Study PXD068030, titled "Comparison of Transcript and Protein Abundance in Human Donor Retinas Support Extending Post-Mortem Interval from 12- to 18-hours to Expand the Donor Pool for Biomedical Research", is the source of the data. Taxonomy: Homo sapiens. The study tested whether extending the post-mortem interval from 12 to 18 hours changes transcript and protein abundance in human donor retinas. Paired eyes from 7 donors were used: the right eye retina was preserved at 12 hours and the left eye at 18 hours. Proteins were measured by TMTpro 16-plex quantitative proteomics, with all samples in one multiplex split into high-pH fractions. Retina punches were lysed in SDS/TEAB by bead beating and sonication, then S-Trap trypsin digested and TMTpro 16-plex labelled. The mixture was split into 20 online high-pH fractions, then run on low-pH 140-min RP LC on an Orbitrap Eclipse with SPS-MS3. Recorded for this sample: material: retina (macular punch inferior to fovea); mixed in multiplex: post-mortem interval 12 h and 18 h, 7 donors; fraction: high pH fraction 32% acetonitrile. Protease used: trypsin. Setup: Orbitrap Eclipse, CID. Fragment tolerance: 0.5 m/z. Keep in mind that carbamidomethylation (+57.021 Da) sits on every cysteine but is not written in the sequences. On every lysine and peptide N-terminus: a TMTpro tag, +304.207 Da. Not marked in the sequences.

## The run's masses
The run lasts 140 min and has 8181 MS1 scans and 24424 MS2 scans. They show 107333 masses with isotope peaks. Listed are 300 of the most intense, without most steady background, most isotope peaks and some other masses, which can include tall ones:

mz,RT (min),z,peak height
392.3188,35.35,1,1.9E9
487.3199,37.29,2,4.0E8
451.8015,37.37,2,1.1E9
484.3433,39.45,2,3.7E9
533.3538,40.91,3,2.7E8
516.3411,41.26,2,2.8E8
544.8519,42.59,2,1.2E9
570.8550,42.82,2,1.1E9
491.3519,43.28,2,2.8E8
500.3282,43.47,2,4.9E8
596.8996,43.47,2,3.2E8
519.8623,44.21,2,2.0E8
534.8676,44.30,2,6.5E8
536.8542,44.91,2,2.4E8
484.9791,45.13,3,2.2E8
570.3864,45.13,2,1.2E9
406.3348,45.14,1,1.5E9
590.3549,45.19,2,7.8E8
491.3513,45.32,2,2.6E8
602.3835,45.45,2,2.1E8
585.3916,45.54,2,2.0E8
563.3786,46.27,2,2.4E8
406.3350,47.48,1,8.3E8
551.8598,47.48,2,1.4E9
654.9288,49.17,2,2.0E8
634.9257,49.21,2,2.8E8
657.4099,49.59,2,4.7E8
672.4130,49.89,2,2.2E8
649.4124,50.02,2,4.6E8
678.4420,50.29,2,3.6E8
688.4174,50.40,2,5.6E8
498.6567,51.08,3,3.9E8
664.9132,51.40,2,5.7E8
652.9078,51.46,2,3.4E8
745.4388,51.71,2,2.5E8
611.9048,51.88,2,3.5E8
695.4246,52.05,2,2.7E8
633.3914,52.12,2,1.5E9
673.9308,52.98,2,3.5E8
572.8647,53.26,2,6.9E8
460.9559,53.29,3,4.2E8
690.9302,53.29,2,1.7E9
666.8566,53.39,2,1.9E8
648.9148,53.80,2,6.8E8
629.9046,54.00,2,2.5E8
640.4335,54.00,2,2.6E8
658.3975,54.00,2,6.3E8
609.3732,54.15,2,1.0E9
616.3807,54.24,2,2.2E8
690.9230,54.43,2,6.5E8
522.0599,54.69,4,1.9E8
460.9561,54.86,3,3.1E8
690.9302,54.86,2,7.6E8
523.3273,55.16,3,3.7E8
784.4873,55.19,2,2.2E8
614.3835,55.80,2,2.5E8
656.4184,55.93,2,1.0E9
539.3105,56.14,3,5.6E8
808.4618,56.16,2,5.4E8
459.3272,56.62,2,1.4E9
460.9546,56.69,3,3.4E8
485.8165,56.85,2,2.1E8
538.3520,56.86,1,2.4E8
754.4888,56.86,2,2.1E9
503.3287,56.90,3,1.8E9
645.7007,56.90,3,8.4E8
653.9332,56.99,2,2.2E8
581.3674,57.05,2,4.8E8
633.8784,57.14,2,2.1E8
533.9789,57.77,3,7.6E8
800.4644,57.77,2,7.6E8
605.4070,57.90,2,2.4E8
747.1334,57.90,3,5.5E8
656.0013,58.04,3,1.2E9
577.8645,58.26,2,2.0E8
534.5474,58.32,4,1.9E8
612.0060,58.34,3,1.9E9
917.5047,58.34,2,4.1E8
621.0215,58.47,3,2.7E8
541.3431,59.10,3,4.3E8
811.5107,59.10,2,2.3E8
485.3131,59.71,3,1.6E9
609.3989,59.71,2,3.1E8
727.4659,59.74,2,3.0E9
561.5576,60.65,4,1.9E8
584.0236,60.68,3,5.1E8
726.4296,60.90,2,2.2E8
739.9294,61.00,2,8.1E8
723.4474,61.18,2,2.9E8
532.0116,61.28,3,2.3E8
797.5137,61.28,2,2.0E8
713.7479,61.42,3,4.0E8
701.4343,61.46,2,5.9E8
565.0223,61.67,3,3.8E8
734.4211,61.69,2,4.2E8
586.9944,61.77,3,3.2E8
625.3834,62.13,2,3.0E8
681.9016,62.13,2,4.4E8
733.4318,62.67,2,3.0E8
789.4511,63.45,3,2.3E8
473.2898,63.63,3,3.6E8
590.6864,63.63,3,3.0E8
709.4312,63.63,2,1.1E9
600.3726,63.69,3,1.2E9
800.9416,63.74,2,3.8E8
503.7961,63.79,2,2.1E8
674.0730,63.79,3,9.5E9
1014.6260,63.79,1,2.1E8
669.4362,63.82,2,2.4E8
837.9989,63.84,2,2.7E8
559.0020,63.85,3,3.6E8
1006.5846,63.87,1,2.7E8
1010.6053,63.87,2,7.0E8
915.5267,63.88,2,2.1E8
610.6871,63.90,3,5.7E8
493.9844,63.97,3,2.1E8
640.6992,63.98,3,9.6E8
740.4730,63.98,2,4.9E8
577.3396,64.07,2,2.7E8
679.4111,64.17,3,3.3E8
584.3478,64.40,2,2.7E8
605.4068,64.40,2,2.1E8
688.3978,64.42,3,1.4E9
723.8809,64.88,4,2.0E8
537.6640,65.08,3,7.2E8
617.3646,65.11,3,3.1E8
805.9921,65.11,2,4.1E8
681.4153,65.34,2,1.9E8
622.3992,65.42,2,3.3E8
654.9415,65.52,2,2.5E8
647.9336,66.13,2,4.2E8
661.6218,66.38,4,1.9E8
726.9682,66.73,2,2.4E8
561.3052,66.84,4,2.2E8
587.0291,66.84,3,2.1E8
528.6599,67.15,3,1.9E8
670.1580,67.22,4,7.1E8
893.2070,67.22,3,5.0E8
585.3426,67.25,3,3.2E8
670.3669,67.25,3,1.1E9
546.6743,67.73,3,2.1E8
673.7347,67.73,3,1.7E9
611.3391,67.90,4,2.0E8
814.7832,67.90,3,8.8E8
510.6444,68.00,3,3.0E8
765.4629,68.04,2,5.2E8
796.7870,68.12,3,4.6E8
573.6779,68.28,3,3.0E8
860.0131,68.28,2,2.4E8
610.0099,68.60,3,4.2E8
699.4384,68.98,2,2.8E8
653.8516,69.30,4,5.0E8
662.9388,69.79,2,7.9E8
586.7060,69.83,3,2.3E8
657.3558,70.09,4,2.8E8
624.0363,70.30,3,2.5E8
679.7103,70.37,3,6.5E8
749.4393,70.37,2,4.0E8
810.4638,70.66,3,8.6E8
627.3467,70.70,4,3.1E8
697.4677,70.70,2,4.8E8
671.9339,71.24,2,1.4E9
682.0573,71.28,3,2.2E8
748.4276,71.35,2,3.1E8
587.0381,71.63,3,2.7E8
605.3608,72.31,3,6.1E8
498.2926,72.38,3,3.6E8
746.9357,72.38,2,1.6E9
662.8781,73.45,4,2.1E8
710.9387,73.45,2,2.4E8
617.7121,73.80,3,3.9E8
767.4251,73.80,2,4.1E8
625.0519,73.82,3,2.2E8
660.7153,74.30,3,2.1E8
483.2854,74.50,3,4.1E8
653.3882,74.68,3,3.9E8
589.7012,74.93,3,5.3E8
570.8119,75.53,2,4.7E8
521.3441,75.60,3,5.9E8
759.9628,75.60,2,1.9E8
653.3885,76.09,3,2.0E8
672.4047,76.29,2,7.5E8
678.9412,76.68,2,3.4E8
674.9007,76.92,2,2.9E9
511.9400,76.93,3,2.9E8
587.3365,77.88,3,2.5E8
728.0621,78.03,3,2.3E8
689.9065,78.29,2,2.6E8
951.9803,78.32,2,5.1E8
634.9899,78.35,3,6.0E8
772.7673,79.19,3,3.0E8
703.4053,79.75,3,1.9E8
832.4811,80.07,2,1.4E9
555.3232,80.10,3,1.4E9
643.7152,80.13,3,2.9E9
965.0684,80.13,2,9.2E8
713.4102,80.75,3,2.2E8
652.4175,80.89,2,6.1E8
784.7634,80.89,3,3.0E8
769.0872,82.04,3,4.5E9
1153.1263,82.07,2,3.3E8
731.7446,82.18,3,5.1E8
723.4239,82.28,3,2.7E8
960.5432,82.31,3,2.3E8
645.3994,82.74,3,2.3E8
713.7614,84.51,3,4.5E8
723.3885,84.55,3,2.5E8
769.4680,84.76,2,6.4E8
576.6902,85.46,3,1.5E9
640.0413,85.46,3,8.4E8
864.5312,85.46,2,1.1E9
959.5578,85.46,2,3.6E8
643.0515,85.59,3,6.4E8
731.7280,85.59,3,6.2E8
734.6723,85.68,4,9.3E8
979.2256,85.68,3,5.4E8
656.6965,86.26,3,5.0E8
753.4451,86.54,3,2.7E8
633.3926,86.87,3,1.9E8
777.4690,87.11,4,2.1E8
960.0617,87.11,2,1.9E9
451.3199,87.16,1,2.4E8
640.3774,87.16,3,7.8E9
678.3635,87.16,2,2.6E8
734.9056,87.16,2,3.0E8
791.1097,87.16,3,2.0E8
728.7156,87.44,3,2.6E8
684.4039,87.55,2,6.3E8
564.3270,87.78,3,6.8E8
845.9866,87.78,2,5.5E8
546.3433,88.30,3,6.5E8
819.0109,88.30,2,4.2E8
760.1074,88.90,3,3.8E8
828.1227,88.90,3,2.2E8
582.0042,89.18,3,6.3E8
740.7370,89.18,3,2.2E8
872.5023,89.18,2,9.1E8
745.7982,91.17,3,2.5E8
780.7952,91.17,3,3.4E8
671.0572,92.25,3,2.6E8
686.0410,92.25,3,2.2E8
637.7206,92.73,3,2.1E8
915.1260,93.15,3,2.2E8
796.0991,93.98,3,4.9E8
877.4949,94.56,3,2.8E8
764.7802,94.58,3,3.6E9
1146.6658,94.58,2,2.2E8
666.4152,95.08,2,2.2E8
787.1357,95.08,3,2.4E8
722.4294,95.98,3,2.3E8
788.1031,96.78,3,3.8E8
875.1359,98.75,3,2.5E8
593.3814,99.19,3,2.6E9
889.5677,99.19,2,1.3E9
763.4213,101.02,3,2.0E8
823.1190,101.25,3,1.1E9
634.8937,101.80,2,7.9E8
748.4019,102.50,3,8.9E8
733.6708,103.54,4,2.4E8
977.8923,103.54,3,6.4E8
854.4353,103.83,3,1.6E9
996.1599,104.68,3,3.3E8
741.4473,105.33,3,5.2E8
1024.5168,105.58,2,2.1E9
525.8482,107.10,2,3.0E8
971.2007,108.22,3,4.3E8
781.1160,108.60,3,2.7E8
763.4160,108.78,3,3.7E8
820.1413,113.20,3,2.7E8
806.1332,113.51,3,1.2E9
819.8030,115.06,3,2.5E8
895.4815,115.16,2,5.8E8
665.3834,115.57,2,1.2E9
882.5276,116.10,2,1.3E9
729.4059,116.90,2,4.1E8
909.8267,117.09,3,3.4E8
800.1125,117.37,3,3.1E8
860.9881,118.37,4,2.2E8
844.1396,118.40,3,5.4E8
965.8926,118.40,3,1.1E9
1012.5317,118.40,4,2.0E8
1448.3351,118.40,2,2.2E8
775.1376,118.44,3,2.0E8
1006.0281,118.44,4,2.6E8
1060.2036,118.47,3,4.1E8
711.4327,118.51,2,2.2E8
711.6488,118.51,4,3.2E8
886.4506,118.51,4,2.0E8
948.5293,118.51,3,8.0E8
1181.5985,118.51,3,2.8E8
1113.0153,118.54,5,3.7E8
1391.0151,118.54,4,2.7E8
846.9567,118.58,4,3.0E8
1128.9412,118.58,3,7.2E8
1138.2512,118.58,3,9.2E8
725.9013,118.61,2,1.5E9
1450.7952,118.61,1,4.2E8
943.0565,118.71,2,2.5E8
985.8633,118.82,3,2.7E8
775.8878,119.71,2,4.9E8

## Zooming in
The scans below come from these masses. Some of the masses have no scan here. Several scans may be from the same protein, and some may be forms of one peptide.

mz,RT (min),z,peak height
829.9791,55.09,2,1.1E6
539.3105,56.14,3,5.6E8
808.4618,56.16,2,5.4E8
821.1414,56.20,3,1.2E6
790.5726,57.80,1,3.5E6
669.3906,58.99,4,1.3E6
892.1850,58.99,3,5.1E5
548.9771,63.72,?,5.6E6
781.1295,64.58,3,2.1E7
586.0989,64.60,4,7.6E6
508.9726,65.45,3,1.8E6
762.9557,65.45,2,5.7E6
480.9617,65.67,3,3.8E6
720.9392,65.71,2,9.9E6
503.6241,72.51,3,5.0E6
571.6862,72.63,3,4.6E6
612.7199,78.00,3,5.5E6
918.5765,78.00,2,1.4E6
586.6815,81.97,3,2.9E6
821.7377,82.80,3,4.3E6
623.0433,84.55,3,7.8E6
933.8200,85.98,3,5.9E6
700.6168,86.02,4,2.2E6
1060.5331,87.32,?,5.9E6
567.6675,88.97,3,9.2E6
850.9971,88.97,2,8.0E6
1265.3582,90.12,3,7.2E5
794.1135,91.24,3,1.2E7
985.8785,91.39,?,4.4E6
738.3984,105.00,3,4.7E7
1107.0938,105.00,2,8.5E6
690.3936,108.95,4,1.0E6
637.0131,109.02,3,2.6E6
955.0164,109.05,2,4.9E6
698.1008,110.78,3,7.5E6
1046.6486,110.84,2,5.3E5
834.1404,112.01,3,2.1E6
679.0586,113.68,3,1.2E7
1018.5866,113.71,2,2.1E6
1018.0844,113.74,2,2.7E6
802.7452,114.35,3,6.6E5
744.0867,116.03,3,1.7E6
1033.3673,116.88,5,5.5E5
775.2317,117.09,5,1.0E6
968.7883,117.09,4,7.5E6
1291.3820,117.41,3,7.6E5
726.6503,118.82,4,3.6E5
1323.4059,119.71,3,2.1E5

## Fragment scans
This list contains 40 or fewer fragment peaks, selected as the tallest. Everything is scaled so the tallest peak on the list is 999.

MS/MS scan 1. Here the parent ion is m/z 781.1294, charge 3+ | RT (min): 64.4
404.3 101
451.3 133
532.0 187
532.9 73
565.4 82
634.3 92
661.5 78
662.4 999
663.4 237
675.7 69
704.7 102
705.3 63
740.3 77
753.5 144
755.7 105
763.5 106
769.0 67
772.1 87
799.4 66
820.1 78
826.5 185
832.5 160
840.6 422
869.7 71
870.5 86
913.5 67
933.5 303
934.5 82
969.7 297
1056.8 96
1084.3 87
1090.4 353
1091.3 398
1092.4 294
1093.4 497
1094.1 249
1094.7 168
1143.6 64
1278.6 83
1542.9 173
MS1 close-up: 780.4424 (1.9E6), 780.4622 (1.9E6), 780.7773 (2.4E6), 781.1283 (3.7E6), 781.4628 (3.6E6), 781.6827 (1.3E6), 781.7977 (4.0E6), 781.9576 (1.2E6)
Candidate sequences:
1. VLSVETPLSIQAHPNK (confident, 99%)
What each peak is:
b_1: 404.3
y_1: 451.3
y_2: 565.4
y_3: 662.4
y_3 13C: 663.4
y_10++: 704.7
y_11++: 755.7
b_12++: 772.1
y_4: 799.4
y_12++: 820.1
b_5: 832.5
b_13++: 840.6
y_13++: 869.7
y_5: 870.5
b_6: 933.5
b_6 13C: 934.5
y_15++: 969.7
y_7-NH3: 1094.7
b_8: 1143.6
b_12: 1542.9

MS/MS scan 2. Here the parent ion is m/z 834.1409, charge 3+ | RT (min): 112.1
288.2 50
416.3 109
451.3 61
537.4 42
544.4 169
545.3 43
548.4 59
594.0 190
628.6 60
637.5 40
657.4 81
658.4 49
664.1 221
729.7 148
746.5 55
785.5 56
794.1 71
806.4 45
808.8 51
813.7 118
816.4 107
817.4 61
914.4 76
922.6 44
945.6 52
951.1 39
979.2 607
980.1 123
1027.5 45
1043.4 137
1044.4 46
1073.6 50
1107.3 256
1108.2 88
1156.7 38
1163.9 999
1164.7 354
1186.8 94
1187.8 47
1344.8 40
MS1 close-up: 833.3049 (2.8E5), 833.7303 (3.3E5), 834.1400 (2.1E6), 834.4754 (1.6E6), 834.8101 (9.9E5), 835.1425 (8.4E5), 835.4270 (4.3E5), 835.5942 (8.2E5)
Candidate sequences:
1. LSQIQAQISALEEQLQQIR (confident, 99%)
What each peak is:
y_2: 288.2
y_3: 416.3
y_4: 544.4
y_4 13C: 545.3
b_8++: 594.0
b_9-H2O++: 628.6
b_9++: 637.5
y_5: 657.4
b_10-H2O++: 664.1
b_11++: 729.7
b_4: 746.5
y_6: 785.5
b_12++: 794.1
y_14++: 813.7
y_7: 914.4
b_14++: 922.6
b_6: 945.6
b_15++: 979.2
b_16++: 1043.4
b_7: 1073.6
b_17++: 1107.3
y_9: 1156.7
b_18++: 1163.9
b_8: 1186.8
b_8 13C: 1187.8
b_10: 1344.8

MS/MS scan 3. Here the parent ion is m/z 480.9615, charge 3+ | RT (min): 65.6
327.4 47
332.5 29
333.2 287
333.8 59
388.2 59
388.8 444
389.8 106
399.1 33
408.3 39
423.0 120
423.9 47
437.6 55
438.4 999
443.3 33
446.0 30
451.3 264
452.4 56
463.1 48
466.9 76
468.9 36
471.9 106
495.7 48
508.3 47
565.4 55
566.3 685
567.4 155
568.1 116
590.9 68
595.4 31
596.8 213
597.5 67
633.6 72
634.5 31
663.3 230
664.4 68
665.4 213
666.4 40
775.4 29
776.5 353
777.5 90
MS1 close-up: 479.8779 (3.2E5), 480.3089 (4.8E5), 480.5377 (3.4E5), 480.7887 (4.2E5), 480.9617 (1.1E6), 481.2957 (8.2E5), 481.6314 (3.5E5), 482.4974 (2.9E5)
Candidate sequences:
1. WTAIVDK (confident, 98%)
What each peak is:
y_3++: 333.2
b_4++: 388.8
b_5++: 438.4
y_1: 451.3
y_1 13C: 452.4
b_6++: 495.7
y_2: 566.3
y_2 13C: 567.4
b_3: 663.3
b_3 13C: 664.4
y_3: 665.4
y_3 13C: 666.4
b_4: 776.5
b_4 13C: 777.5

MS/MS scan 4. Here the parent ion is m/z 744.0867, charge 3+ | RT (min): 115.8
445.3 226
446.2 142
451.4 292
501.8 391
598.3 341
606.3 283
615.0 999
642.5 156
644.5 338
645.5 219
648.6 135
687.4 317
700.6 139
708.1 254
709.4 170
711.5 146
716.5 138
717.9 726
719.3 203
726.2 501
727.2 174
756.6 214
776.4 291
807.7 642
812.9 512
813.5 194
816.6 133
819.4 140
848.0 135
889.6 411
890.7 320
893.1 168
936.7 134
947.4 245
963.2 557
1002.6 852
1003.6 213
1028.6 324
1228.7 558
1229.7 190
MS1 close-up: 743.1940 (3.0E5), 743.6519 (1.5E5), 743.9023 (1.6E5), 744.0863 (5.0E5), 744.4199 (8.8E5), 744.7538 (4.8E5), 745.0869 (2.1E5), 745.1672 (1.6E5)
Candidate sequences:
1. NVEELIPALDLLCSAIR (fairly confident, 90%)
What each peak is:
b_5++: 445.3
y_4: 446.2
y_5: 606.3
y_11++: 615.0
b_9++: 642.5
y_6: 719.3
b_11++: 756.6
b_4: 776.4
b_12++: 812.9
y_15-H2O++: 848.0
b_5: 889.6
b_13++: 893.1
b_14++: 936.7
y_8: 947.4
b_15-H2O++: 963.2
b_6: 1002.6
b_6 13C: 1003.6
b_16++: 1028.6
y_11: 1228.7
y_11 13C: 1229.7

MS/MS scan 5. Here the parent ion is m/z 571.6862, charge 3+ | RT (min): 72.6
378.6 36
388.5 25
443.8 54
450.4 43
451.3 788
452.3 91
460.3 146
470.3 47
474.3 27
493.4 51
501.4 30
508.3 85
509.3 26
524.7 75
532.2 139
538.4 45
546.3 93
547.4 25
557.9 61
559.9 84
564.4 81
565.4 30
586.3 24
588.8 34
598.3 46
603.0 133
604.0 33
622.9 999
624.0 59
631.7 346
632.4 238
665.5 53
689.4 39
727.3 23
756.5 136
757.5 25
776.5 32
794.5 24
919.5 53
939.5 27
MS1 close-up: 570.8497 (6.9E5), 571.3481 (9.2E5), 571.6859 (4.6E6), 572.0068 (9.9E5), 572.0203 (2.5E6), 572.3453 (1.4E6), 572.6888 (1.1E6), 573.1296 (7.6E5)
Candidate sequences:
1. LQPLYETLK (confident, 99%)
What each peak is:
y_1: 451.3
y_1 13C: 452.3
b_5++: 460.3
b_2: 546.3
y_2: 564.4
y_2 13C: 565.4
b_8-H2O++: 622.9
b_8++: 631.7
y_3: 665.5
b_4: 756.5
b_4 13C: 757.5
y_4-H2O: 776.5
y_4: 794.5
b_5: 919.5
y_5-H2O: 939.5

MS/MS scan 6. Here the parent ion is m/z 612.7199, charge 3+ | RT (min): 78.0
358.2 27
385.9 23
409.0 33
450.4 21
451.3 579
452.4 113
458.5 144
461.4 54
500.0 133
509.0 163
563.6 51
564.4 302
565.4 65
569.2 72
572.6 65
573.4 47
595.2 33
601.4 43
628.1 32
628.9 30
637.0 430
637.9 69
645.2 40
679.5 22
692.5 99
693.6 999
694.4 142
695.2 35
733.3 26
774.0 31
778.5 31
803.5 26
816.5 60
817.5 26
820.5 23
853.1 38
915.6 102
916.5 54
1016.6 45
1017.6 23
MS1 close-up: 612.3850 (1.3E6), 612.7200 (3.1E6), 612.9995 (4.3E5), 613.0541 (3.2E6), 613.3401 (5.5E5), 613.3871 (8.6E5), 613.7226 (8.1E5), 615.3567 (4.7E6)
Candidate sequences:
1. VLVAEVTQQLK (confident, 99%)
What each peak is:
y_1: 451.3
y_1 13C: 452.4
b_6++: 458.5
y_5++: 461.4
b_7-H2O++: 500.0
b_7++: 509.0
y_2: 564.4
y_2 13C: 565.4
b_9++: 637.0
y_3: 692.5
b_10++: 693.6
y_4-NH3: 803.5
b_5: 816.5
b_5 13C: 817.5
y_4: 820.5
b_6: 915.6
b_6 13C: 916.5
b_7: 1016.6
b_7 13C: 1017.6

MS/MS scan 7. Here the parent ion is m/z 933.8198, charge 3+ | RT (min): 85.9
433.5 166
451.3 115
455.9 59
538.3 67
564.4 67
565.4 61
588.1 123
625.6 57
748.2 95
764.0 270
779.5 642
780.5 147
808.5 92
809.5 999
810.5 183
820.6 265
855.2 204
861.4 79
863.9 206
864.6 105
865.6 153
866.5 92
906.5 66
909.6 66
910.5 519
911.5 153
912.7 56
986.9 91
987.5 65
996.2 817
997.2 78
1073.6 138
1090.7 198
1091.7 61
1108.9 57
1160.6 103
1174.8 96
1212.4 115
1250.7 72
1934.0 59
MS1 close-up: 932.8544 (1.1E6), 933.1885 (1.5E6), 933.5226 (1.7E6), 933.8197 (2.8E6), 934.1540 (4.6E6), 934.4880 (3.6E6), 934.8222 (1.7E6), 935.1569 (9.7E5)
Candidate sequences:
1. FIDVPTLCEM(+15.99)LSYTPSSSK (confident, 99%)
What each peak is:
y_1: 451.3
y_6++: 455.9
y_2: 538.3
y_3: 625.6
b_10++: 764.0
b_4: 779.5
b_4 13C: 780.5
y_5: 809.5
y_5 13C: 810.5
b_11++: 820.6
b_12-H2O++ or y_12++: 855.2
b_12++: 863.9
y_6: 910.5
y_6 13C: 911.5
b_14-H2O++: 986.9
b_14++: 996.2
y_7: 1073.6
b_7: 1090.7
b_7 13C: 1091.7
y_17-H2O++: 1108.9
y_8: 1160.6
y_18++: 1174.8
b_8: 1250.7

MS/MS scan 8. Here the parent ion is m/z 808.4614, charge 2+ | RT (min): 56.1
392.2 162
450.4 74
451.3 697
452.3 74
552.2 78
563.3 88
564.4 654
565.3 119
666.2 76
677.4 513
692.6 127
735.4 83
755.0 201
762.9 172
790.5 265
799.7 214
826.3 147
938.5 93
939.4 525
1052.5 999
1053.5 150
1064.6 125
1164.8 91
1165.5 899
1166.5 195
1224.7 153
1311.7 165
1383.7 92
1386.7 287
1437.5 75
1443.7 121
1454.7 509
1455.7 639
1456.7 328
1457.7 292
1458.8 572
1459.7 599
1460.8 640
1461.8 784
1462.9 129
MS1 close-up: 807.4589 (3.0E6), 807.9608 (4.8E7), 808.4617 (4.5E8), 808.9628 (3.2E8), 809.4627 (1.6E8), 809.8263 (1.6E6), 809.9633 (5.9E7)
Candidate sequences:
1. SCNCLLLK (confident, 99%)
What each peak is:
b_1: 392.2
y_1: 451.3
y_1 13C: 452.3
b_2: 552.2
y_2: 564.4
y_2 13C: 565.3
b_3: 666.2
y_3: 677.4
y_4: 790.5
precursor-H2O++: 799.7
b_4: 826.3
b_5: 939.4
b_6: 1052.5
b_6 13C: 1053.5
y_6: 1064.6
b_7: 1165.5
b_7 13C: 1166.5
y_7: 1224.7

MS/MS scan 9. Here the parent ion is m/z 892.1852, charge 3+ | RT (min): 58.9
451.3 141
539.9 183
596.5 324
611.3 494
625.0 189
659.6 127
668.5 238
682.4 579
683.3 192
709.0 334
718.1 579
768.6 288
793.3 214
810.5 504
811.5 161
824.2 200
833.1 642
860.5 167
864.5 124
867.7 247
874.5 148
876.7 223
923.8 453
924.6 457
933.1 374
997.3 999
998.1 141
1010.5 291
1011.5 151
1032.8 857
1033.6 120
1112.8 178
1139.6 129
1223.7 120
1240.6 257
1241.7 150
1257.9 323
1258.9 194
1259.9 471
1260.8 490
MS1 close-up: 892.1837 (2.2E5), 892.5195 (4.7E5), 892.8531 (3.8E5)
Candidate sequences:
1. KVNQIGSVTESLQACK (fairly confident, 85%)
2. KVNQIGSVTESIQACK (doubtful, 15%)
What each peak is, taking the likeliest candidate:
y_1: 451.3
b_4++: 539.9
b_5++: 596.5
y_2: 611.3
b_6++: 625.0
b_7++: 668.5
y_3: 682.4
y_3 13C: 683.3
b_8-H2O++: 709.0
b_8++: 718.1
b_9++: 768.6
y_4-NH3: 793.3
y_4: 810.5
y_4 13C: 811.5
b_10-H2O++: 824.2
b_10++: 833.1
b_11-H2O++: 867.7
b_11++: 876.7
b_12++: 933.1
b_13++: 997.3
y_6: 1010.5
y_6 13C: 1011.5
b_14++: 1032.8
b_15++: 1112.8
y_7: 1139.6
y_8: 1240.6
y_8 13C: 1241.7

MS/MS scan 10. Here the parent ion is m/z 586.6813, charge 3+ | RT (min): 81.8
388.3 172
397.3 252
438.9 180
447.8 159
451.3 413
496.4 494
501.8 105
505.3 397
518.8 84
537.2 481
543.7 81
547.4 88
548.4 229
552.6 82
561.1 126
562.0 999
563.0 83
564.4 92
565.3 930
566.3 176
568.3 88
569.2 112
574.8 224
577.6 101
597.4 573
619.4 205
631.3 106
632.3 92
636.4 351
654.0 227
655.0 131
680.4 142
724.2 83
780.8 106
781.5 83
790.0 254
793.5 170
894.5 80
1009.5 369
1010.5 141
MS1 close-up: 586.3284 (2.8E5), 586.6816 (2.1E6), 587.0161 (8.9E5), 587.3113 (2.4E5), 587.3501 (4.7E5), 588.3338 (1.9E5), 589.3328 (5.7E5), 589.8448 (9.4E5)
Candidate sequences:
1. FEVLTDLANK (confident, 99%)
What each peak is:
b_5-H2O++: 438.9
b_5++: 447.8
y_1: 451.3
b_6-H2O++: 496.4
b_6++: 505.3
b_7++: 562.0
y_2: 565.3
y_2 13C: 566.3
b_8++: 597.4
y_3: 636.4
y_9++: 654.0
b_3: 680.4
b_4: 793.5
b_5: 894.5
b_6: 1009.5
b_6 13C: 1010.5

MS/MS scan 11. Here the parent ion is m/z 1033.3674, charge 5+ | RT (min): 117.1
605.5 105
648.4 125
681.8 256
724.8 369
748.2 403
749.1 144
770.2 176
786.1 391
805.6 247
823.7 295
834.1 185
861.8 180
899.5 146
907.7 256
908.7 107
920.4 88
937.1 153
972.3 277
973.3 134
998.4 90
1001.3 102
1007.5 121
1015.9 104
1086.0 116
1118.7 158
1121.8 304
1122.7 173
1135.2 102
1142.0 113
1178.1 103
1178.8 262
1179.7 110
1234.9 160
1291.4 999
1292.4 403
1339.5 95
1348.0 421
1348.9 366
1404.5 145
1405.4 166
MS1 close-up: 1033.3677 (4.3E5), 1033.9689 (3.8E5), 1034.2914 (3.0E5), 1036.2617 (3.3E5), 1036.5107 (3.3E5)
Candidate sequences:
1. LNLIHSEISNLAGFEVEAIINPTNADIDLKDDLGNTLEK as its M+1 isotope (tentative, 50%)
2. LNLIHSEISNLAGFEVEAIINPTN(+0.98)ADIDLKDDLGNTLEK (doubtful, 10%)
3. LNLIHSEISNLAGFEVEAIIN(+0.98)PTNADIDLKDDLGNTLEK (doubtful, 10%)
4. LNLIHSEISNLAGFEVEAIINPTNADIDLKDDLGN(+0.98)TLEK (doubtful, 10%)
5. other (doubtful, 20%)
What each peak is, taking the likeliest candidate:
b_11++: 770.2
b_12++: 805.6
b_13++: 834.1
b_14++: 907.7
b_15++: 972.3
b_17++: 1086.0
b_18++: 1121.8
b_19++: 1178.1
b_20++: 1234.9
y_19++: 1348.0
y_20++: 1404.5

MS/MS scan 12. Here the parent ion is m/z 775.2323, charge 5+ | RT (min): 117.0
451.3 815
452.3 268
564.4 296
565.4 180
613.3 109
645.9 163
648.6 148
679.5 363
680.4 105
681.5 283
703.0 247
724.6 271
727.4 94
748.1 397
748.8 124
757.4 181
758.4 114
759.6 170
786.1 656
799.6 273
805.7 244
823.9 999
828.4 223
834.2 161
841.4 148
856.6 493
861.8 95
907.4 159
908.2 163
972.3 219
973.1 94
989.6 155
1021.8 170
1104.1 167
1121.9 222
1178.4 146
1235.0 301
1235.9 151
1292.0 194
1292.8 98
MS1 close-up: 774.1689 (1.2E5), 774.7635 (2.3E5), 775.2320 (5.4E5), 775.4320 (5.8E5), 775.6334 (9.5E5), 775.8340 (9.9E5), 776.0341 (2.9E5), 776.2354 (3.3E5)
Candidate sequences:
1. LNLIHSEISNLAGFEVEAIINPTNADIDLK (confident, 99%)
What each peak is:
y_1: 451.3
y_1 13C: 452.3
y_2: 564.4
y_9++: 645.9
y_3: 679.5
y_3 13C: 680.4
y_10++: 703.0
y_11++: 759.6
b_12++: 805.7
b_13++: 834.2
y_5 or b_14++: 907.4
b_15++: 972.3
b_16++: 1021.8
y_17++: 1104.1
b_18++: 1121.9
b_19++: 1178.4
b_20++: 1235.0
b_21++: 1292.0

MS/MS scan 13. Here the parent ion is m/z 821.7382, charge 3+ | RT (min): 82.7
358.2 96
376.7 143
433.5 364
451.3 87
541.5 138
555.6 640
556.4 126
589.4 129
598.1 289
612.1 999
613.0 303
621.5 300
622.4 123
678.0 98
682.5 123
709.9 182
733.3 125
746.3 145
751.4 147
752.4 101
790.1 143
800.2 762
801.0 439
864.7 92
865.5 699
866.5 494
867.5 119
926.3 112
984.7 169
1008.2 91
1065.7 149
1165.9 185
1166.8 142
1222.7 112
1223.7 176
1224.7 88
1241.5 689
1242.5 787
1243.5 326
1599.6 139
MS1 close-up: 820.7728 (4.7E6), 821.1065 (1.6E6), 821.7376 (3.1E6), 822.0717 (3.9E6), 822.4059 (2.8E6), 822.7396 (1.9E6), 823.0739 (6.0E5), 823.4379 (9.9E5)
Candidate sequences:
1. FHYLPFLPSTEDVYDCR (fairly confident, 90%)
What each peak is:
b_3++: 376.7
b_4++: 433.5
b_6++: 555.6
b_2: 589.4
b_7++: 612.1
y_10++: 621.5
y_11++: 678.0
y_12++: 751.4
y_13++: 800.2
b_4: 865.5
b_4 13C: 866.5
b_13++: 926.3
b_7: 1222.7
y_10: 1241.5

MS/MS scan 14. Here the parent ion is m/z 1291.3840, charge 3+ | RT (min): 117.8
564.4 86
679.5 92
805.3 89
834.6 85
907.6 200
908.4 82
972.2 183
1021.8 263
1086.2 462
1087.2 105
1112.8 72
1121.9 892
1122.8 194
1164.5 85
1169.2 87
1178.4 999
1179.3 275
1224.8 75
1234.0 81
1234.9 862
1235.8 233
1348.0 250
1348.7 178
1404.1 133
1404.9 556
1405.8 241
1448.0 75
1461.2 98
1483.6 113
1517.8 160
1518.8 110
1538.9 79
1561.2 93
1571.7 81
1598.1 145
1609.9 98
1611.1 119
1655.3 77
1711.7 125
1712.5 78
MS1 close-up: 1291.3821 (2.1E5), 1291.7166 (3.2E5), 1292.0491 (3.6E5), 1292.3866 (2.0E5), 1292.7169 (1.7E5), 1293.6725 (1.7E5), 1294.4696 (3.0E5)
Same neutral mass as scan 12, at another charge. Recurring here: scan 12's b_12++, b_15++, b_16++, b_18++, b_19++, b_20++, y_2 and y_3.
Candidate sequences:
1. LNLIHSEISNLAGFEVEAIINPTNADIDLK (fairly confident, 90%)
What each peak is:
y_2: 564.4
y_3: 679.5
b_12++: 805.3
y_5: 907.6
b_15++: 972.2
b_16++: 1021.8
b_17++: 1086.2
b_18-H2O++: 1112.8
b_18++: 1121.9
b_19-H2O++: 1169.2
b_19++: 1178.4
b_8: 1224.8
b_20++: 1234.9
y_10: 1404.9
y_10 13C: 1405.8
b_24++: 1448.0
b_25++: 1483.6
y_11: 1517.8
y_11 13C: 1518.8
b_11: 1538.9
b_12: 1609.9
b_12 13C: 1611.1
b_28++: 1655.3
b_29++: 1711.7

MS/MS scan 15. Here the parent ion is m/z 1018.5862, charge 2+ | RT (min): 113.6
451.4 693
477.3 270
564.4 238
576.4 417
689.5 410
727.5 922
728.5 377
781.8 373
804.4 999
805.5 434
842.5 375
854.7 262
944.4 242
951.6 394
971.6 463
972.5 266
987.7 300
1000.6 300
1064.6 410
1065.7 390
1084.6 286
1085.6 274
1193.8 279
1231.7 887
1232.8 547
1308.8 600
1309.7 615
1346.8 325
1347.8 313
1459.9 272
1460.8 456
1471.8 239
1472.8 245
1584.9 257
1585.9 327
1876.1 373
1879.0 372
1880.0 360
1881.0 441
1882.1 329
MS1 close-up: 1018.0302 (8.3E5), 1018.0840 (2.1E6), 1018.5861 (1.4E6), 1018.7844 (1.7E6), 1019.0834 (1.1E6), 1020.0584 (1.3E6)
Candidate sequences:
1. TAVLDFIEDYLK as its M+1 isotope (confident, 99%)
What each peak is:
y_1: 451.4
b_2: 477.3
y_2: 564.4
b_3: 576.4
b_4: 689.5
y_3: 727.5
y_3 13C: 728.5
b_5: 804.4
b_5 13C: 805.5
y_4: 842.5
b_6: 951.6
y_5: 971.6
y_5 13C: 972.5
b_7: 1064.6
y_6: 1084.6
b_8: 1193.8
y_7: 1231.7
y_7 13C: 1232.8
b_9: 1308.8
b_9 13C: 1309.7
y_8: 1346.8
y_8 13C: 1347.8
y_9: 1459.9
b_10: 1471.8
b_10 13C: 1472.8
b_11: 1584.9

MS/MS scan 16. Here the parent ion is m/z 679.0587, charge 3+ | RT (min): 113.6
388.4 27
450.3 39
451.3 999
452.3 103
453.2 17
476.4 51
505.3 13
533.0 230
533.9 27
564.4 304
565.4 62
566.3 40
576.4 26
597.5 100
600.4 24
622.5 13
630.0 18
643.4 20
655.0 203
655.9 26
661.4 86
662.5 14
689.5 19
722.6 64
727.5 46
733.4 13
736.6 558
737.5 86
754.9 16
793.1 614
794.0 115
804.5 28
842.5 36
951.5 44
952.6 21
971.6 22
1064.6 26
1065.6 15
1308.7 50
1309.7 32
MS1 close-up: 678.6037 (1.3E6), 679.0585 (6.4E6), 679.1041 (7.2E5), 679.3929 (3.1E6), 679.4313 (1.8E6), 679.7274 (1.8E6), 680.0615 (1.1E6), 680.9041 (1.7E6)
Candidate sequences:
1. TAVLDFIEDYLK (confident, 99%)
What each peak is:
y_1: 451.3
y_1 13C: 452.3
b_6++: 476.4
b_7++: 533.0
y_2: 564.4
y_2 13C: 565.4
b_3: 576.4
b_8++: 597.5
b_9++: 655.0
a_4: 661.4
b_4: 689.5
y_3: 727.5
b_10++: 736.6
b_11++: 793.1
b_5: 804.5
y_4: 842.5
b_6: 951.5
b_6 13C: 952.6
y_5: 971.6
b_7: 1064.6
b_7 13C: 1065.6
b_9: 1308.7
b_9 13C: 1309.7

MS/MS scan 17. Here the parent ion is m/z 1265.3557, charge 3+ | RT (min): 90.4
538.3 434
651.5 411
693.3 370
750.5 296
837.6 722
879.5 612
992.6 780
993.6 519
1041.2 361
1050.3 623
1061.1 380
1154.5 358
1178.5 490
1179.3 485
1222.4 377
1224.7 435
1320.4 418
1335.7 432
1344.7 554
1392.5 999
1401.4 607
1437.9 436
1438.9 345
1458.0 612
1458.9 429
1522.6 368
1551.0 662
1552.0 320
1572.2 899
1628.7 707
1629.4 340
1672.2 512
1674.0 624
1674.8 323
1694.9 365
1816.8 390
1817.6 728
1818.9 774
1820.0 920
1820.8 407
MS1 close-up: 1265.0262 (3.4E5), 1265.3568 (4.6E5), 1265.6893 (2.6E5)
Candidate sequences:
1. ICDFENASKPQSIQESTGSIIEVLSK as its M+1 isotope (confident, 98%)
What each peak is:
y_2: 538.3
y_3: 651.5
b_3: 693.3
y_4: 750.5
b_9++: 837.6
y_5: 879.5
y_6: 992.6
y_6 13C: 993.6
b_13-H2O++: 1041.2
b_13++: 1050.3
y_17++: 1061.1
b_7: 1154.5
b_15++: 1178.5
b_16++: 1222.4
y_19++: 1320.4
b_19++: 1344.7
b_20++: 1401.4
y_11: 1437.9
y_11 13C: 1438.9
b_21++: 1458.0
b_22++: 1522.6
y_23++: 1551.0
b_23++: 1572.2
b_24++: 1628.7
b_25++: 1672.2
b_9: 1674.0
b_9 13C: 1674.8
y_13: 1694.9

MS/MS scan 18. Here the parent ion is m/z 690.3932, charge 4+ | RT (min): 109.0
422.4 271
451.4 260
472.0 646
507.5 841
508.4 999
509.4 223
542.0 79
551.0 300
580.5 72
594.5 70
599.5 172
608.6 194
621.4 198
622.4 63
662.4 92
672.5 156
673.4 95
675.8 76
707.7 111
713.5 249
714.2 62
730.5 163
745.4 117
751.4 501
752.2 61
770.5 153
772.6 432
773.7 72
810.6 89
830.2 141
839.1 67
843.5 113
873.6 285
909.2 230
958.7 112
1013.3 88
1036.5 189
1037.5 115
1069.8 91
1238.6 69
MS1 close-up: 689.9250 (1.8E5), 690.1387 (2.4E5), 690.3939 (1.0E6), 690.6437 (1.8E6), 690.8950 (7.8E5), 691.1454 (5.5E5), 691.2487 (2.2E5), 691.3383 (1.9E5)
Candidate sequences:
1. LIAQIVASDPDFYSEAILGK (fairly confident, 90%)
What each peak is:
b_5++: 422.4
y_1: 451.4
b_6++: 472.0
b_7++: 507.5
y_2: 508.4
y_2 13C: 509.4
b_8++: 551.0
b_9++: 608.6
y_3: 621.4
y_3 13C: 622.4
b_4-NH3: 713.5
b_4: 730.5
y_11++: 772.6
y_12++: 830.2
b_5: 843.5
y_13++: 873.6
y_14++: 909.2
y_15++: 958.7
b_16++: 1013.3
b_17++: 1069.8

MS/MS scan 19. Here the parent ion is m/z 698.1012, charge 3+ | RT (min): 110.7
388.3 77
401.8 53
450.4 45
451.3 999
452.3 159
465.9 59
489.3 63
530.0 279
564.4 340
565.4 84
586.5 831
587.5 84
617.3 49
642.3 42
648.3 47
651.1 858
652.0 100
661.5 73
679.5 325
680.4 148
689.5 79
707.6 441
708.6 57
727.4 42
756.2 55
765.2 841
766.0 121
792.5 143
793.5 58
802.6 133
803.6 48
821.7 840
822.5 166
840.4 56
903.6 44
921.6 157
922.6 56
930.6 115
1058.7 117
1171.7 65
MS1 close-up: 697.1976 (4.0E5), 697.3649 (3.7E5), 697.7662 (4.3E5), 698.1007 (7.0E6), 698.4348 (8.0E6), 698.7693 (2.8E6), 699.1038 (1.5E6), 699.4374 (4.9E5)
Candidate sequences:
1. AISILQQIELDLK (confident, 99%)
What each peak is:
y_1: 451.3
y_1 13C: 452.3
b_6++: 465.9
b_2: 489.3
b_7++: 530.0
y_2: 564.4
y_2 13C: 565.4
b_8++: 586.5
b_9++: 651.1
y_3: 679.5
y_3 13C: 680.4
b_4: 689.5
b_10++: 707.6
b_11-H2O++: 756.2
b_11++: 765.2
y_4: 792.5
b_5: 802.6
b_5 13C: 803.6
b_12++: 821.7
y_5-H2O: 903.6
y_5: 921.6
y_5 13C: 922.6
b_6: 930.6
b_7: 1058.7
b_8: 1171.7

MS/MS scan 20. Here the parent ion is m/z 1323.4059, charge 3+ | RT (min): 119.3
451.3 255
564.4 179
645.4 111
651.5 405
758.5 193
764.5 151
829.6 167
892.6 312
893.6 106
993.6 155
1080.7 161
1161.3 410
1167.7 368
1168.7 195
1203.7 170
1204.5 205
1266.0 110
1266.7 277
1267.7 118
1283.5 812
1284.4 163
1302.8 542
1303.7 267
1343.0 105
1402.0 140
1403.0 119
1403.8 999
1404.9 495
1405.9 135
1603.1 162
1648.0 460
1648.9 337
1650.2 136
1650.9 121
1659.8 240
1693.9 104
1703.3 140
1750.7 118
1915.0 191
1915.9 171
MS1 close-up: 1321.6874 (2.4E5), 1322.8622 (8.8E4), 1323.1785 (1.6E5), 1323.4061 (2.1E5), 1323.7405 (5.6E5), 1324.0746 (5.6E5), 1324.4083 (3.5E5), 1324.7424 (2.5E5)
Candidate sequences:
1. NILIATGSEVTPFPGITIDEDTIVSSTGALSLK (confident, 99%)
What each peak is:
y_1: 451.3
y_2: 564.4
b_3: 645.4
y_3: 651.5
b_4: 758.5
y_4: 764.5
b_5: 829.6
y_6: 892.6
y_6 13C: 893.6
y_7: 993.6
y_8: 1080.7
y_20++: 1161.3
y_9: 1167.7
y_9 13C: 1168.7
b_9: 1203.7
y_10: 1266.7
y_10 13C: 1267.7
y_22++: 1283.5
b_10: 1302.8
b_10 13C: 1303.7
b_23-H2O++: 1343.0
b_11: 1403.8
b_11 13C: 1404.9
b_29++: 1603.1
b_13: 1648.0
b_13 13C: 1648.9
b_30-H2O++ or b_30-NH3++: 1650.9
b_30++: 1659.8
b_31-H2O++: 1693.9
b_31++: 1703.3
b_32-H2O++: 1750.7
b_16: 1915.0
b_16 13C: 1915.9

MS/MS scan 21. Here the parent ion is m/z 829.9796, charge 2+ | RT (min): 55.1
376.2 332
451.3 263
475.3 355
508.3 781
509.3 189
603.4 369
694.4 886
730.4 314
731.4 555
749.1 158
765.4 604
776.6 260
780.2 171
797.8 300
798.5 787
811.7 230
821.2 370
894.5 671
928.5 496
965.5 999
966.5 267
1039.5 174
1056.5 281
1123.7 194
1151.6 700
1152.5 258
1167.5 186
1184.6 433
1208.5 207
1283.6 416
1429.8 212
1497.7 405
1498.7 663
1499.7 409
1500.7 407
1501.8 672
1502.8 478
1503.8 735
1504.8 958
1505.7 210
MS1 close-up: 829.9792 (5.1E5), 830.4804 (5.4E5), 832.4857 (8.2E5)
Candidate sequences:
1. AVQQYAWGK (confident, 99%)
What each peak is:
b_1: 376.2
y_1: 451.3
b_2: 475.3
y_2: 508.3
y_2 13C: 509.3
b_3: 603.4
y_3: 694.4
b_4: 731.4
y_4: 765.4
precursor-H2O++: 821.2
b_5: 894.5
y_5: 928.5
b_6: 965.5
b_6 13C: 966.5
y_6-NH3: 1039.5
y_6: 1056.5
a_7: 1123.7
b_7: 1151.6
b_7 13C: 1152.5
y_7-NH3: 1167.5
y_7: 1184.6
b_8: 1208.5
y_8: 1283.6

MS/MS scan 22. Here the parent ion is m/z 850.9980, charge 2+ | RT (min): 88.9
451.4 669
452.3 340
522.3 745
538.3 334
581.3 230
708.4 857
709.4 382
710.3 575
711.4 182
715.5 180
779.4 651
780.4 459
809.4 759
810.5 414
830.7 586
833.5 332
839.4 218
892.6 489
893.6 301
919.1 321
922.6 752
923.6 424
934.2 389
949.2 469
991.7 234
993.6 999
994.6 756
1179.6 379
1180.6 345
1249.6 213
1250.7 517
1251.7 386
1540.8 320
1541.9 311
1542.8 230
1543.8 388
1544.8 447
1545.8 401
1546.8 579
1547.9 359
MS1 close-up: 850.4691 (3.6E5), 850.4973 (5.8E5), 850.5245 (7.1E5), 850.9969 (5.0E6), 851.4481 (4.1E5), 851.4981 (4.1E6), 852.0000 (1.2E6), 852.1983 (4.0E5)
Candidate sequences:
1. FEEVLAWAK (confident, 99%)
What each peak is:
y_1: 451.4
y_2: 522.3
b_2: 581.3
y_3: 708.4
y_3 13C: 709.4
b_3: 710.3
b_3 13C: 711.4
y_4: 779.4
b_4: 809.4
b_4 13C: 810.5
y_5: 892.6
y_5 13C: 893.6
b_5: 922.6
b_5 13C: 923.6
y_6: 991.7
b_6: 993.6
b_6 13C: 994.6
b_7: 1179.6
b_7 13C: 1180.6
y_8: 1249.6
b_8: 1250.7
b_8 13C: 1251.7

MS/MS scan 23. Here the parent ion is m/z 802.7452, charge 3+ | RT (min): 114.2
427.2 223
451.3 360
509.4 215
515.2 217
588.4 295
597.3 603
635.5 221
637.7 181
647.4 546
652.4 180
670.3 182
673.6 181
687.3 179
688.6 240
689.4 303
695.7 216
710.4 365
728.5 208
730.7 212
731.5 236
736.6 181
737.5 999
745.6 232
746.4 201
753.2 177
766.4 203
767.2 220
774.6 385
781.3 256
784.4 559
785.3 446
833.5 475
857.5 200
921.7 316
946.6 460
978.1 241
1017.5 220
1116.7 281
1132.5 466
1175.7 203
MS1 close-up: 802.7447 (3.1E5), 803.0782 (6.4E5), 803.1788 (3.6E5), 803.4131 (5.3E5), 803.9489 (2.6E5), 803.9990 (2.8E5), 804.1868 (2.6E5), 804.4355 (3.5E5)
Candidate sequences:
1. ITQWLNDVDCFLGLHDR (confident, 99%)
What each peak is:
y_3: 427.2
y_8++: 509.4
y_5: 597.3
b_3: 647.4
b_9++: 695.7
y_6: 710.4
y_12++: 730.7
b_10-H2O++: 766.4
b_4: 833.5
y_7: 857.5
b_5: 946.6
y_8: 1017.5
b_16++: 1116.7
y_9: 1132.5
b_7: 1175.7

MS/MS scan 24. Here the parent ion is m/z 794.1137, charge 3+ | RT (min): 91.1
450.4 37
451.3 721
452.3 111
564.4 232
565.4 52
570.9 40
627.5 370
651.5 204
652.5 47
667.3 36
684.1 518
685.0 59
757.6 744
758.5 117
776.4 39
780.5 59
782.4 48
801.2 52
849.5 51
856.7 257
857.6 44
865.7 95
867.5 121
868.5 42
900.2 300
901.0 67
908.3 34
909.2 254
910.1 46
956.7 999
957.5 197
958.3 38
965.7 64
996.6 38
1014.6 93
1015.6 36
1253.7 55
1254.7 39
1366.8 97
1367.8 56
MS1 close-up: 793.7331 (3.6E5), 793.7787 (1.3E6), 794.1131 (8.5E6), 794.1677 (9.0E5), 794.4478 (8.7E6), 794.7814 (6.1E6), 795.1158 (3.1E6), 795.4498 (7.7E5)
Candidate sequences:
1. TLQESYNLLFSESLK (confident, 99%)
What each peak is:
y_1: 451.3
y_1 13C: 452.3
y_2: 564.4
y_2 13C: 565.4
b_7++: 570.9
b_8++: 627.5
y_3: 651.5
y_3 13C: 652.5
b_9++: 684.1
b_10++: 757.6
b_4: 776.4
y_4: 780.5
b_11++: 801.2
y_5-H2O: 849.5
b_12-H2O++: 856.7
b_12++: 865.7
y_5: 867.5
y_5 13C: 868.5
b_13-H2O++: 900.2
b_13++: 909.2
b_14-H2O++: 956.7
b_14++: 965.7
y_6-H2O: 996.6
y_6: 1014.6
y_6 13C: 1015.6
b_8: 1253.7
b_8 13C: 1254.7
b_9: 1366.8
b_9 13C: 1367.8

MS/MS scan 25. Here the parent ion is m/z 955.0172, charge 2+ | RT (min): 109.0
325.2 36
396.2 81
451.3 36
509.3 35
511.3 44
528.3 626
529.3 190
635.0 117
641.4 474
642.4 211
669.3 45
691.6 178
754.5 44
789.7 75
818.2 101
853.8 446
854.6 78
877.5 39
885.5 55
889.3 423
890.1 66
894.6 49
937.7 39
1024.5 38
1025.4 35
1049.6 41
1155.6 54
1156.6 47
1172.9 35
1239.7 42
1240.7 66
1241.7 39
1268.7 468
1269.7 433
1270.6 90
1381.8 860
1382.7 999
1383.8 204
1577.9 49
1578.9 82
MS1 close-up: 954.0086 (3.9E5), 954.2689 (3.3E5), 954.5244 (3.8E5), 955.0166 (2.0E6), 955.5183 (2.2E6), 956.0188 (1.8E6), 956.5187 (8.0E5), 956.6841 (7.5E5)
Candidate sequences:
1. LAMQEFMILPVGAAN (fairly confident, 90%)
What each peak is:
y_6-NH3: 511.3
y_6: 528.3
y_6 13C: 529.3
y_7: 641.4
y_7 13C: 642.4
y_8: 754.5
b_5: 877.5
y_9: 885.5
b_6: 1024.5
b_7: 1155.6
b_7 13C: 1156.6
a_8: 1240.7
b_8: 1268.7
b_8 13C: 1269.7
b_9: 1381.8
b_11: 1577.9

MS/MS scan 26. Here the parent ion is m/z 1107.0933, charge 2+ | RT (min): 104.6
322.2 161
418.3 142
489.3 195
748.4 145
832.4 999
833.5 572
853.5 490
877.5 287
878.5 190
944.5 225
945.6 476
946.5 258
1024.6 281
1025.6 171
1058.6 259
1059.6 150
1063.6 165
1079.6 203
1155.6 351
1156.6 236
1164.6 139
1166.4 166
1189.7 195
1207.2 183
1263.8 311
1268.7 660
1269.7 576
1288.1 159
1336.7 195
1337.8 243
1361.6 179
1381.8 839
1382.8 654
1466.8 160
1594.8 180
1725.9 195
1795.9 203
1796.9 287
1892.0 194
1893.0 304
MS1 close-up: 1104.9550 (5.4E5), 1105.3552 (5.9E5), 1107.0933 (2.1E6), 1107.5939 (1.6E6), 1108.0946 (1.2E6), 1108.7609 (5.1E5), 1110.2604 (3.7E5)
Compared with scan 25, the neutral mass is about 304.15 Da heavier. Shared peaks include that scan's b_5, b_6, b_7, b_8 and b_9. Shifted by that mass: scan 25's y_6 to 832.4 (y_8 here), y_7 to 945.6 (y_9 here), y_8 to 1058.6 (y_10 here), y_9 to 1189.7 (y_11 here).
Candidate sequences:
1. LAMQEFMILPVGAAN(+0.98)FR (confident, 98%)
What each peak is:
y_2: 322.2
b_1: 418.3
b_2: 489.3
b_4: 748.4
y_8: 832.4
y_8 13C: 833.5
b_5: 877.5
b_5 13C: 878.5
y_9: 945.6
y_9 13C: 946.5
b_6: 1024.6
b_6 13C: 1025.6
y_10: 1058.6
y_10 13C: 1059.6
b_7: 1155.6
b_7 13C: 1156.6
y_11: 1189.7
b_8: 1268.7
b_8 13C: 1269.7
y_12: 1336.7
b_9: 1381.8
b_9 13C: 1382.8
y_16: 1795.9
b_15: 1892.0

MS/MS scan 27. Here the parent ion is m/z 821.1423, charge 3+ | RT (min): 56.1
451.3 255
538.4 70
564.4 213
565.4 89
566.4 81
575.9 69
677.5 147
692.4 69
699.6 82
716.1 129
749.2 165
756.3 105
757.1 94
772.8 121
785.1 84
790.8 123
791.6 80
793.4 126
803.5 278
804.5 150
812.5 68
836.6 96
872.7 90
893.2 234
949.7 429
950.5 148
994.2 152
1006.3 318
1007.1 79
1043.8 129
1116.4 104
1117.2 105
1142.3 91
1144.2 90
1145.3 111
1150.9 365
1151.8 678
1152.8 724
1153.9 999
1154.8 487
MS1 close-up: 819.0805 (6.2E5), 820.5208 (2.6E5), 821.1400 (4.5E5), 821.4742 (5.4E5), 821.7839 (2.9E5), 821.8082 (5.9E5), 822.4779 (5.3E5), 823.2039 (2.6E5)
Compared with scan 8, the neutral mass is about 845.50 Da heavier. Shared peaks include that scan's y_1, y_2, y_3 and y_4.
Candidate sequences:
1. AVNEKSCNCLLLK (confident, 99%)
What each peak is:
y_1: 451.3
y_2: 564.4
y_2 13C: 565.4
b_5++: 575.9
y_3: 677.5
b_7++: 699.6
b_8++: 756.3
y_4: 790.8
y_4 13C: 791.6
b_9++: 836.6
y_9++: 872.7
b_10++: 893.2
b_11++: 949.7
y_11++: 994.2
b_12++: 1006.3
y_12++: 1043.8
b_5: 1150.9

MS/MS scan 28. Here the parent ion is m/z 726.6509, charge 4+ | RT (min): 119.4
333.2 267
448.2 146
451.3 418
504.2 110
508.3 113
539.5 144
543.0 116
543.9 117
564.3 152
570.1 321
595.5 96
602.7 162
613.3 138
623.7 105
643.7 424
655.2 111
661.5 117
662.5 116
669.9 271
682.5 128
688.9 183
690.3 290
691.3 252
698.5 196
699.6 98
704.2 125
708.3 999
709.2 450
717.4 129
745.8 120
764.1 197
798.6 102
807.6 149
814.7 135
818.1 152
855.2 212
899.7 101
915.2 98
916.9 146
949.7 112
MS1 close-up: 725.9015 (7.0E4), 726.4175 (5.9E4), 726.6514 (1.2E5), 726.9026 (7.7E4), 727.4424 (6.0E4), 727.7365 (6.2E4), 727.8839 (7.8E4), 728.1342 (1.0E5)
Candidate sequences: not identified

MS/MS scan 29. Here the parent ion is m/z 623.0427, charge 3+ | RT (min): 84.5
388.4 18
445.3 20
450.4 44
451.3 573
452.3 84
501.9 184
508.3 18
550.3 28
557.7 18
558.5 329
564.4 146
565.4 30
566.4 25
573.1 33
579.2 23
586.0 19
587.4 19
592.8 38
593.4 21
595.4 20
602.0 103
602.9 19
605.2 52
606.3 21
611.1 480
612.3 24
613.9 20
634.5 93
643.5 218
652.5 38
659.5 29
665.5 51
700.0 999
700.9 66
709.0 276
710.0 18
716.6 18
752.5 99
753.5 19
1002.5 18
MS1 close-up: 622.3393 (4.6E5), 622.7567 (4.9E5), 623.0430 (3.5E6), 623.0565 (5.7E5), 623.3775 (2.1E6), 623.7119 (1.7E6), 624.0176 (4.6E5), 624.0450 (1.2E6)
Candidate sequences:
1. NNIENLISTLK (confident, 99%)
What each peak is:
y_1: 451.3
y_1 13C: 452.3
b_6++: 501.9
b_7++: 558.5
y_2: 564.4
y_2 13C: 565.4
b_8++: 602.0
y_8++: 611.1
b_9-H2O++: 643.5
b_9++: 652.5
y_3: 665.5
b_10-H2O++: 700.0
b_10++: 709.0
y_4: 752.5
y_4 13C: 753.5
b_6: 1002.5

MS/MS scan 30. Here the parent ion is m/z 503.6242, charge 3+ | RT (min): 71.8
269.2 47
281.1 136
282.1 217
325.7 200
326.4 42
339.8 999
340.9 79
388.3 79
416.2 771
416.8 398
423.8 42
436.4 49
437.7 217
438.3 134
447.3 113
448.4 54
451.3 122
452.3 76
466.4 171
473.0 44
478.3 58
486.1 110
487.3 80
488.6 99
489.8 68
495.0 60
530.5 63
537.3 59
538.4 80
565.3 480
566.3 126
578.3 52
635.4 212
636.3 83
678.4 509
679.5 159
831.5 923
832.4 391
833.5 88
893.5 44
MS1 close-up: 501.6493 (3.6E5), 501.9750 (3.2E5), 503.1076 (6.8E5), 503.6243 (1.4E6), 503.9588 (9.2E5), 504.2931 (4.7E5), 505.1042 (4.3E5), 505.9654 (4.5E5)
Candidate sequences:
1. M(+15.99)ILPVGAANFR (confident, 99%)
What each peak is:
b_3++: 339.8
y_8++: 416.2
y_3: 436.4
b_5++: 437.7
b_6++: 466.4
y_9++: 473.0
b_2: 565.3
b_2 13C: 566.3
y_5: 578.3
y_6: 635.4
y_6 13C: 636.3
b_3: 678.4
b_3 13C: 679.5
y_8: 831.5
y_8 13C: 832.4

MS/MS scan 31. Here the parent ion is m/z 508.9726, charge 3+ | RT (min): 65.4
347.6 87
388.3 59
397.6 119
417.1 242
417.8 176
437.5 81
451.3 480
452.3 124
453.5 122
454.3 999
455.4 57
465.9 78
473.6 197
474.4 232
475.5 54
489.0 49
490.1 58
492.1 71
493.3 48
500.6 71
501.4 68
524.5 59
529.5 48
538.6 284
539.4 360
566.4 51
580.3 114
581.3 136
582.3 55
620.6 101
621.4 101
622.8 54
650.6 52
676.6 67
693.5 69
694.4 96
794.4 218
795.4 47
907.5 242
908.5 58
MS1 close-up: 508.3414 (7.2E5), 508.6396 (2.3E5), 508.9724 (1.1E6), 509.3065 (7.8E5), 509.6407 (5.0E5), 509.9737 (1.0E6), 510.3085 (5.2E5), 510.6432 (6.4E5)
Candidate sequences:
1. WQNVLEK (fairly confident, 90%)
What each peak is:
b_4++: 417.1
y_1: 451.3
y_1 13C: 452.3
b_5++: 473.6
y_2: 580.3
y_3: 693.5

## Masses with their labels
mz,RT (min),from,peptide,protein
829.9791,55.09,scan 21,AVQQYAWGK,MPI
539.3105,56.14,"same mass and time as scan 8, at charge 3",SCNCLLLK,ENO1
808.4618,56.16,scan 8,SCNCLLLK,ENO1
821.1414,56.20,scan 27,AVNEKSCNCLLLK,ENO1
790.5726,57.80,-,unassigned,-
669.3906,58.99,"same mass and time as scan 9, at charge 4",KVNQIGSVTESLQACK,ENO1 (or a close relative)
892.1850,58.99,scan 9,KVNQIGSVTESLQACK,ENO1 (or a close relative)
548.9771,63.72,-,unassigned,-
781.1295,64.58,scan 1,VLSVETPLSIQAHPNK,MPI
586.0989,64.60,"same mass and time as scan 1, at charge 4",VLSVETPLSIQAHPNK,MPI
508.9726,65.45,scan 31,WQNVLEK,DST
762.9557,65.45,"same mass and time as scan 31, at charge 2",WQNVLEK,DST
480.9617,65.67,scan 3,WTAIVDK,IPO7
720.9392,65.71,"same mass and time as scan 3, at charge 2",WTAIVDK,IPO7
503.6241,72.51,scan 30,M(+15.99)ILPVGAANFR,ENO1
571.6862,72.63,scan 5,LQPLYETLK,DST
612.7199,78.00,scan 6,VLVAEVTQQLK,CUL3
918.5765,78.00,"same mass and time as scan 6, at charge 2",VLVAEVTQQLK,CUL3
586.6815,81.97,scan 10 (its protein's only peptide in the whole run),FEVLTDLANK,PPM1L (rests on one peptide)
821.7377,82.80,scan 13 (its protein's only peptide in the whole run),FHYLPFLPSTEDVYDCR,HLA-DRA (rests on one peptide)
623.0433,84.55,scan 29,NNIENLISTLK,DST
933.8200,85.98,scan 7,FIDVPTLCEM(+15.99)LSYTPSSSK,MPI
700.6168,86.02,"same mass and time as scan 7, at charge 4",FIDVPTLCEM(+15.99)LSYTPSSSK,MPI
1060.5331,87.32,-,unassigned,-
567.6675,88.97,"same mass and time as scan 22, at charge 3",FEEVLAWAK,DST
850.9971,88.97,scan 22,FEEVLAWAK,DST
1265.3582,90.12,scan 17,ICDFENASKPQSIQESTGSIIEVLSK as its M+1 isotope,HSD17B4
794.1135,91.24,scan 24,TLQESYNLLFSESLK,DST
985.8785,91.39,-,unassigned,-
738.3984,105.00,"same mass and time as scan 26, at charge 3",LAMQEFMILPVGAAN(+0.98)FR,ENO1
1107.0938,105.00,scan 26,LAMQEFMILPVGAAN(+0.98)FR,ENO1
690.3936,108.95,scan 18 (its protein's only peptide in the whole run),LIAQIVASDPDFYSEAILGK,YOD1 (rests on one peptide)
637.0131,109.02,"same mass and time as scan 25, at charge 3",LAMQEFMILPVGAAN,ENO1
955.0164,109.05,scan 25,LAMQEFMILPVGAAN,ENO1
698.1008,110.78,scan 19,AISILQQIELDLK,EIF4A1
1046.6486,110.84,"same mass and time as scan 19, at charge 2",AISILQQIELDLK,EIF4A1
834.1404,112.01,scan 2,LSQIQAQISALEEQLQQIR,"KRT10 (or a close relative), a contaminant"
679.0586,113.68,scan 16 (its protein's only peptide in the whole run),TAVLDFIEDYLK,STX18 (rests on one peptide)
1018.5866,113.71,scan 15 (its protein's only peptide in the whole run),TAVLDFIEDYLK as its M+1 isotope,STX18 (rests on one peptide)
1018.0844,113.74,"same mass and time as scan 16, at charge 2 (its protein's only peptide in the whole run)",TAVLDFIEDYLK,STX18 (rests on one peptide)
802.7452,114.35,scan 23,ITQWLNDVDCFLGLHDR,IPO7
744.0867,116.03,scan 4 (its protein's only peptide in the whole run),NVEELIPALDLLCSAIR,SPG11 (rests on one peptide)
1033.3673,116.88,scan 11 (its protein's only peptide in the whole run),LNLIHSEISNLAGFEVEAIINPTNADIDLKDDLGNTLEK as its M+1 isotope (uncertain),"MACROH2A1, if the peptide is right (rests on one peptide)"
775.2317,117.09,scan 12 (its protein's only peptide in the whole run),LNLIHSEISNLAGFEVEAIINPTNADIDLK,MACROH2A1 (rests on one peptide)
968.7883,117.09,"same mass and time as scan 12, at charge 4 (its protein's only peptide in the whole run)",LNLIHSEISNLAGFEVEAIINPTNADIDLK,MACROH2A1 (rests on one peptide)
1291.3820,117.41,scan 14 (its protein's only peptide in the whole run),LNLIHSEISNLAGFEVEAIINPTNADIDLK,MACROH2A1 (rests on one peptide)
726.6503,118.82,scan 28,unassigned,-
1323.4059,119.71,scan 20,NILIATGSEVTPFPGITIDEDTIVSSTGALSLK,DLD

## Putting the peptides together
- Scans 1, 7 and 21: 3 peptides of Mannose-6-phosphate isomerase (MPI, P34949). These scans cover residues 12-20, 100-115 and 302-320 of its 423 residues.
- Scans 3 and 23: 2 peptides of Importin-7 (IPO7, O95373). These scans cover residues 126-132 and 818-834 of its 1038 residues.
- Scans 5, 22, 24, 29 and 31: 5 peptides of Dystonin (DST, Q03001). These scans cover residues 1206-1216, 1520-1534, 6098-6106, 6467-6473 and 7012-7020 of its 7570 residues.
- Scans 8, 9, 25, 26, 27 and 30: 6 peptides of Alpha-enolase (ENO1, P06733). These scans cover residues 163-179 and 331-358 of its 434 residues. 1 of the peptides could also come from a close relative.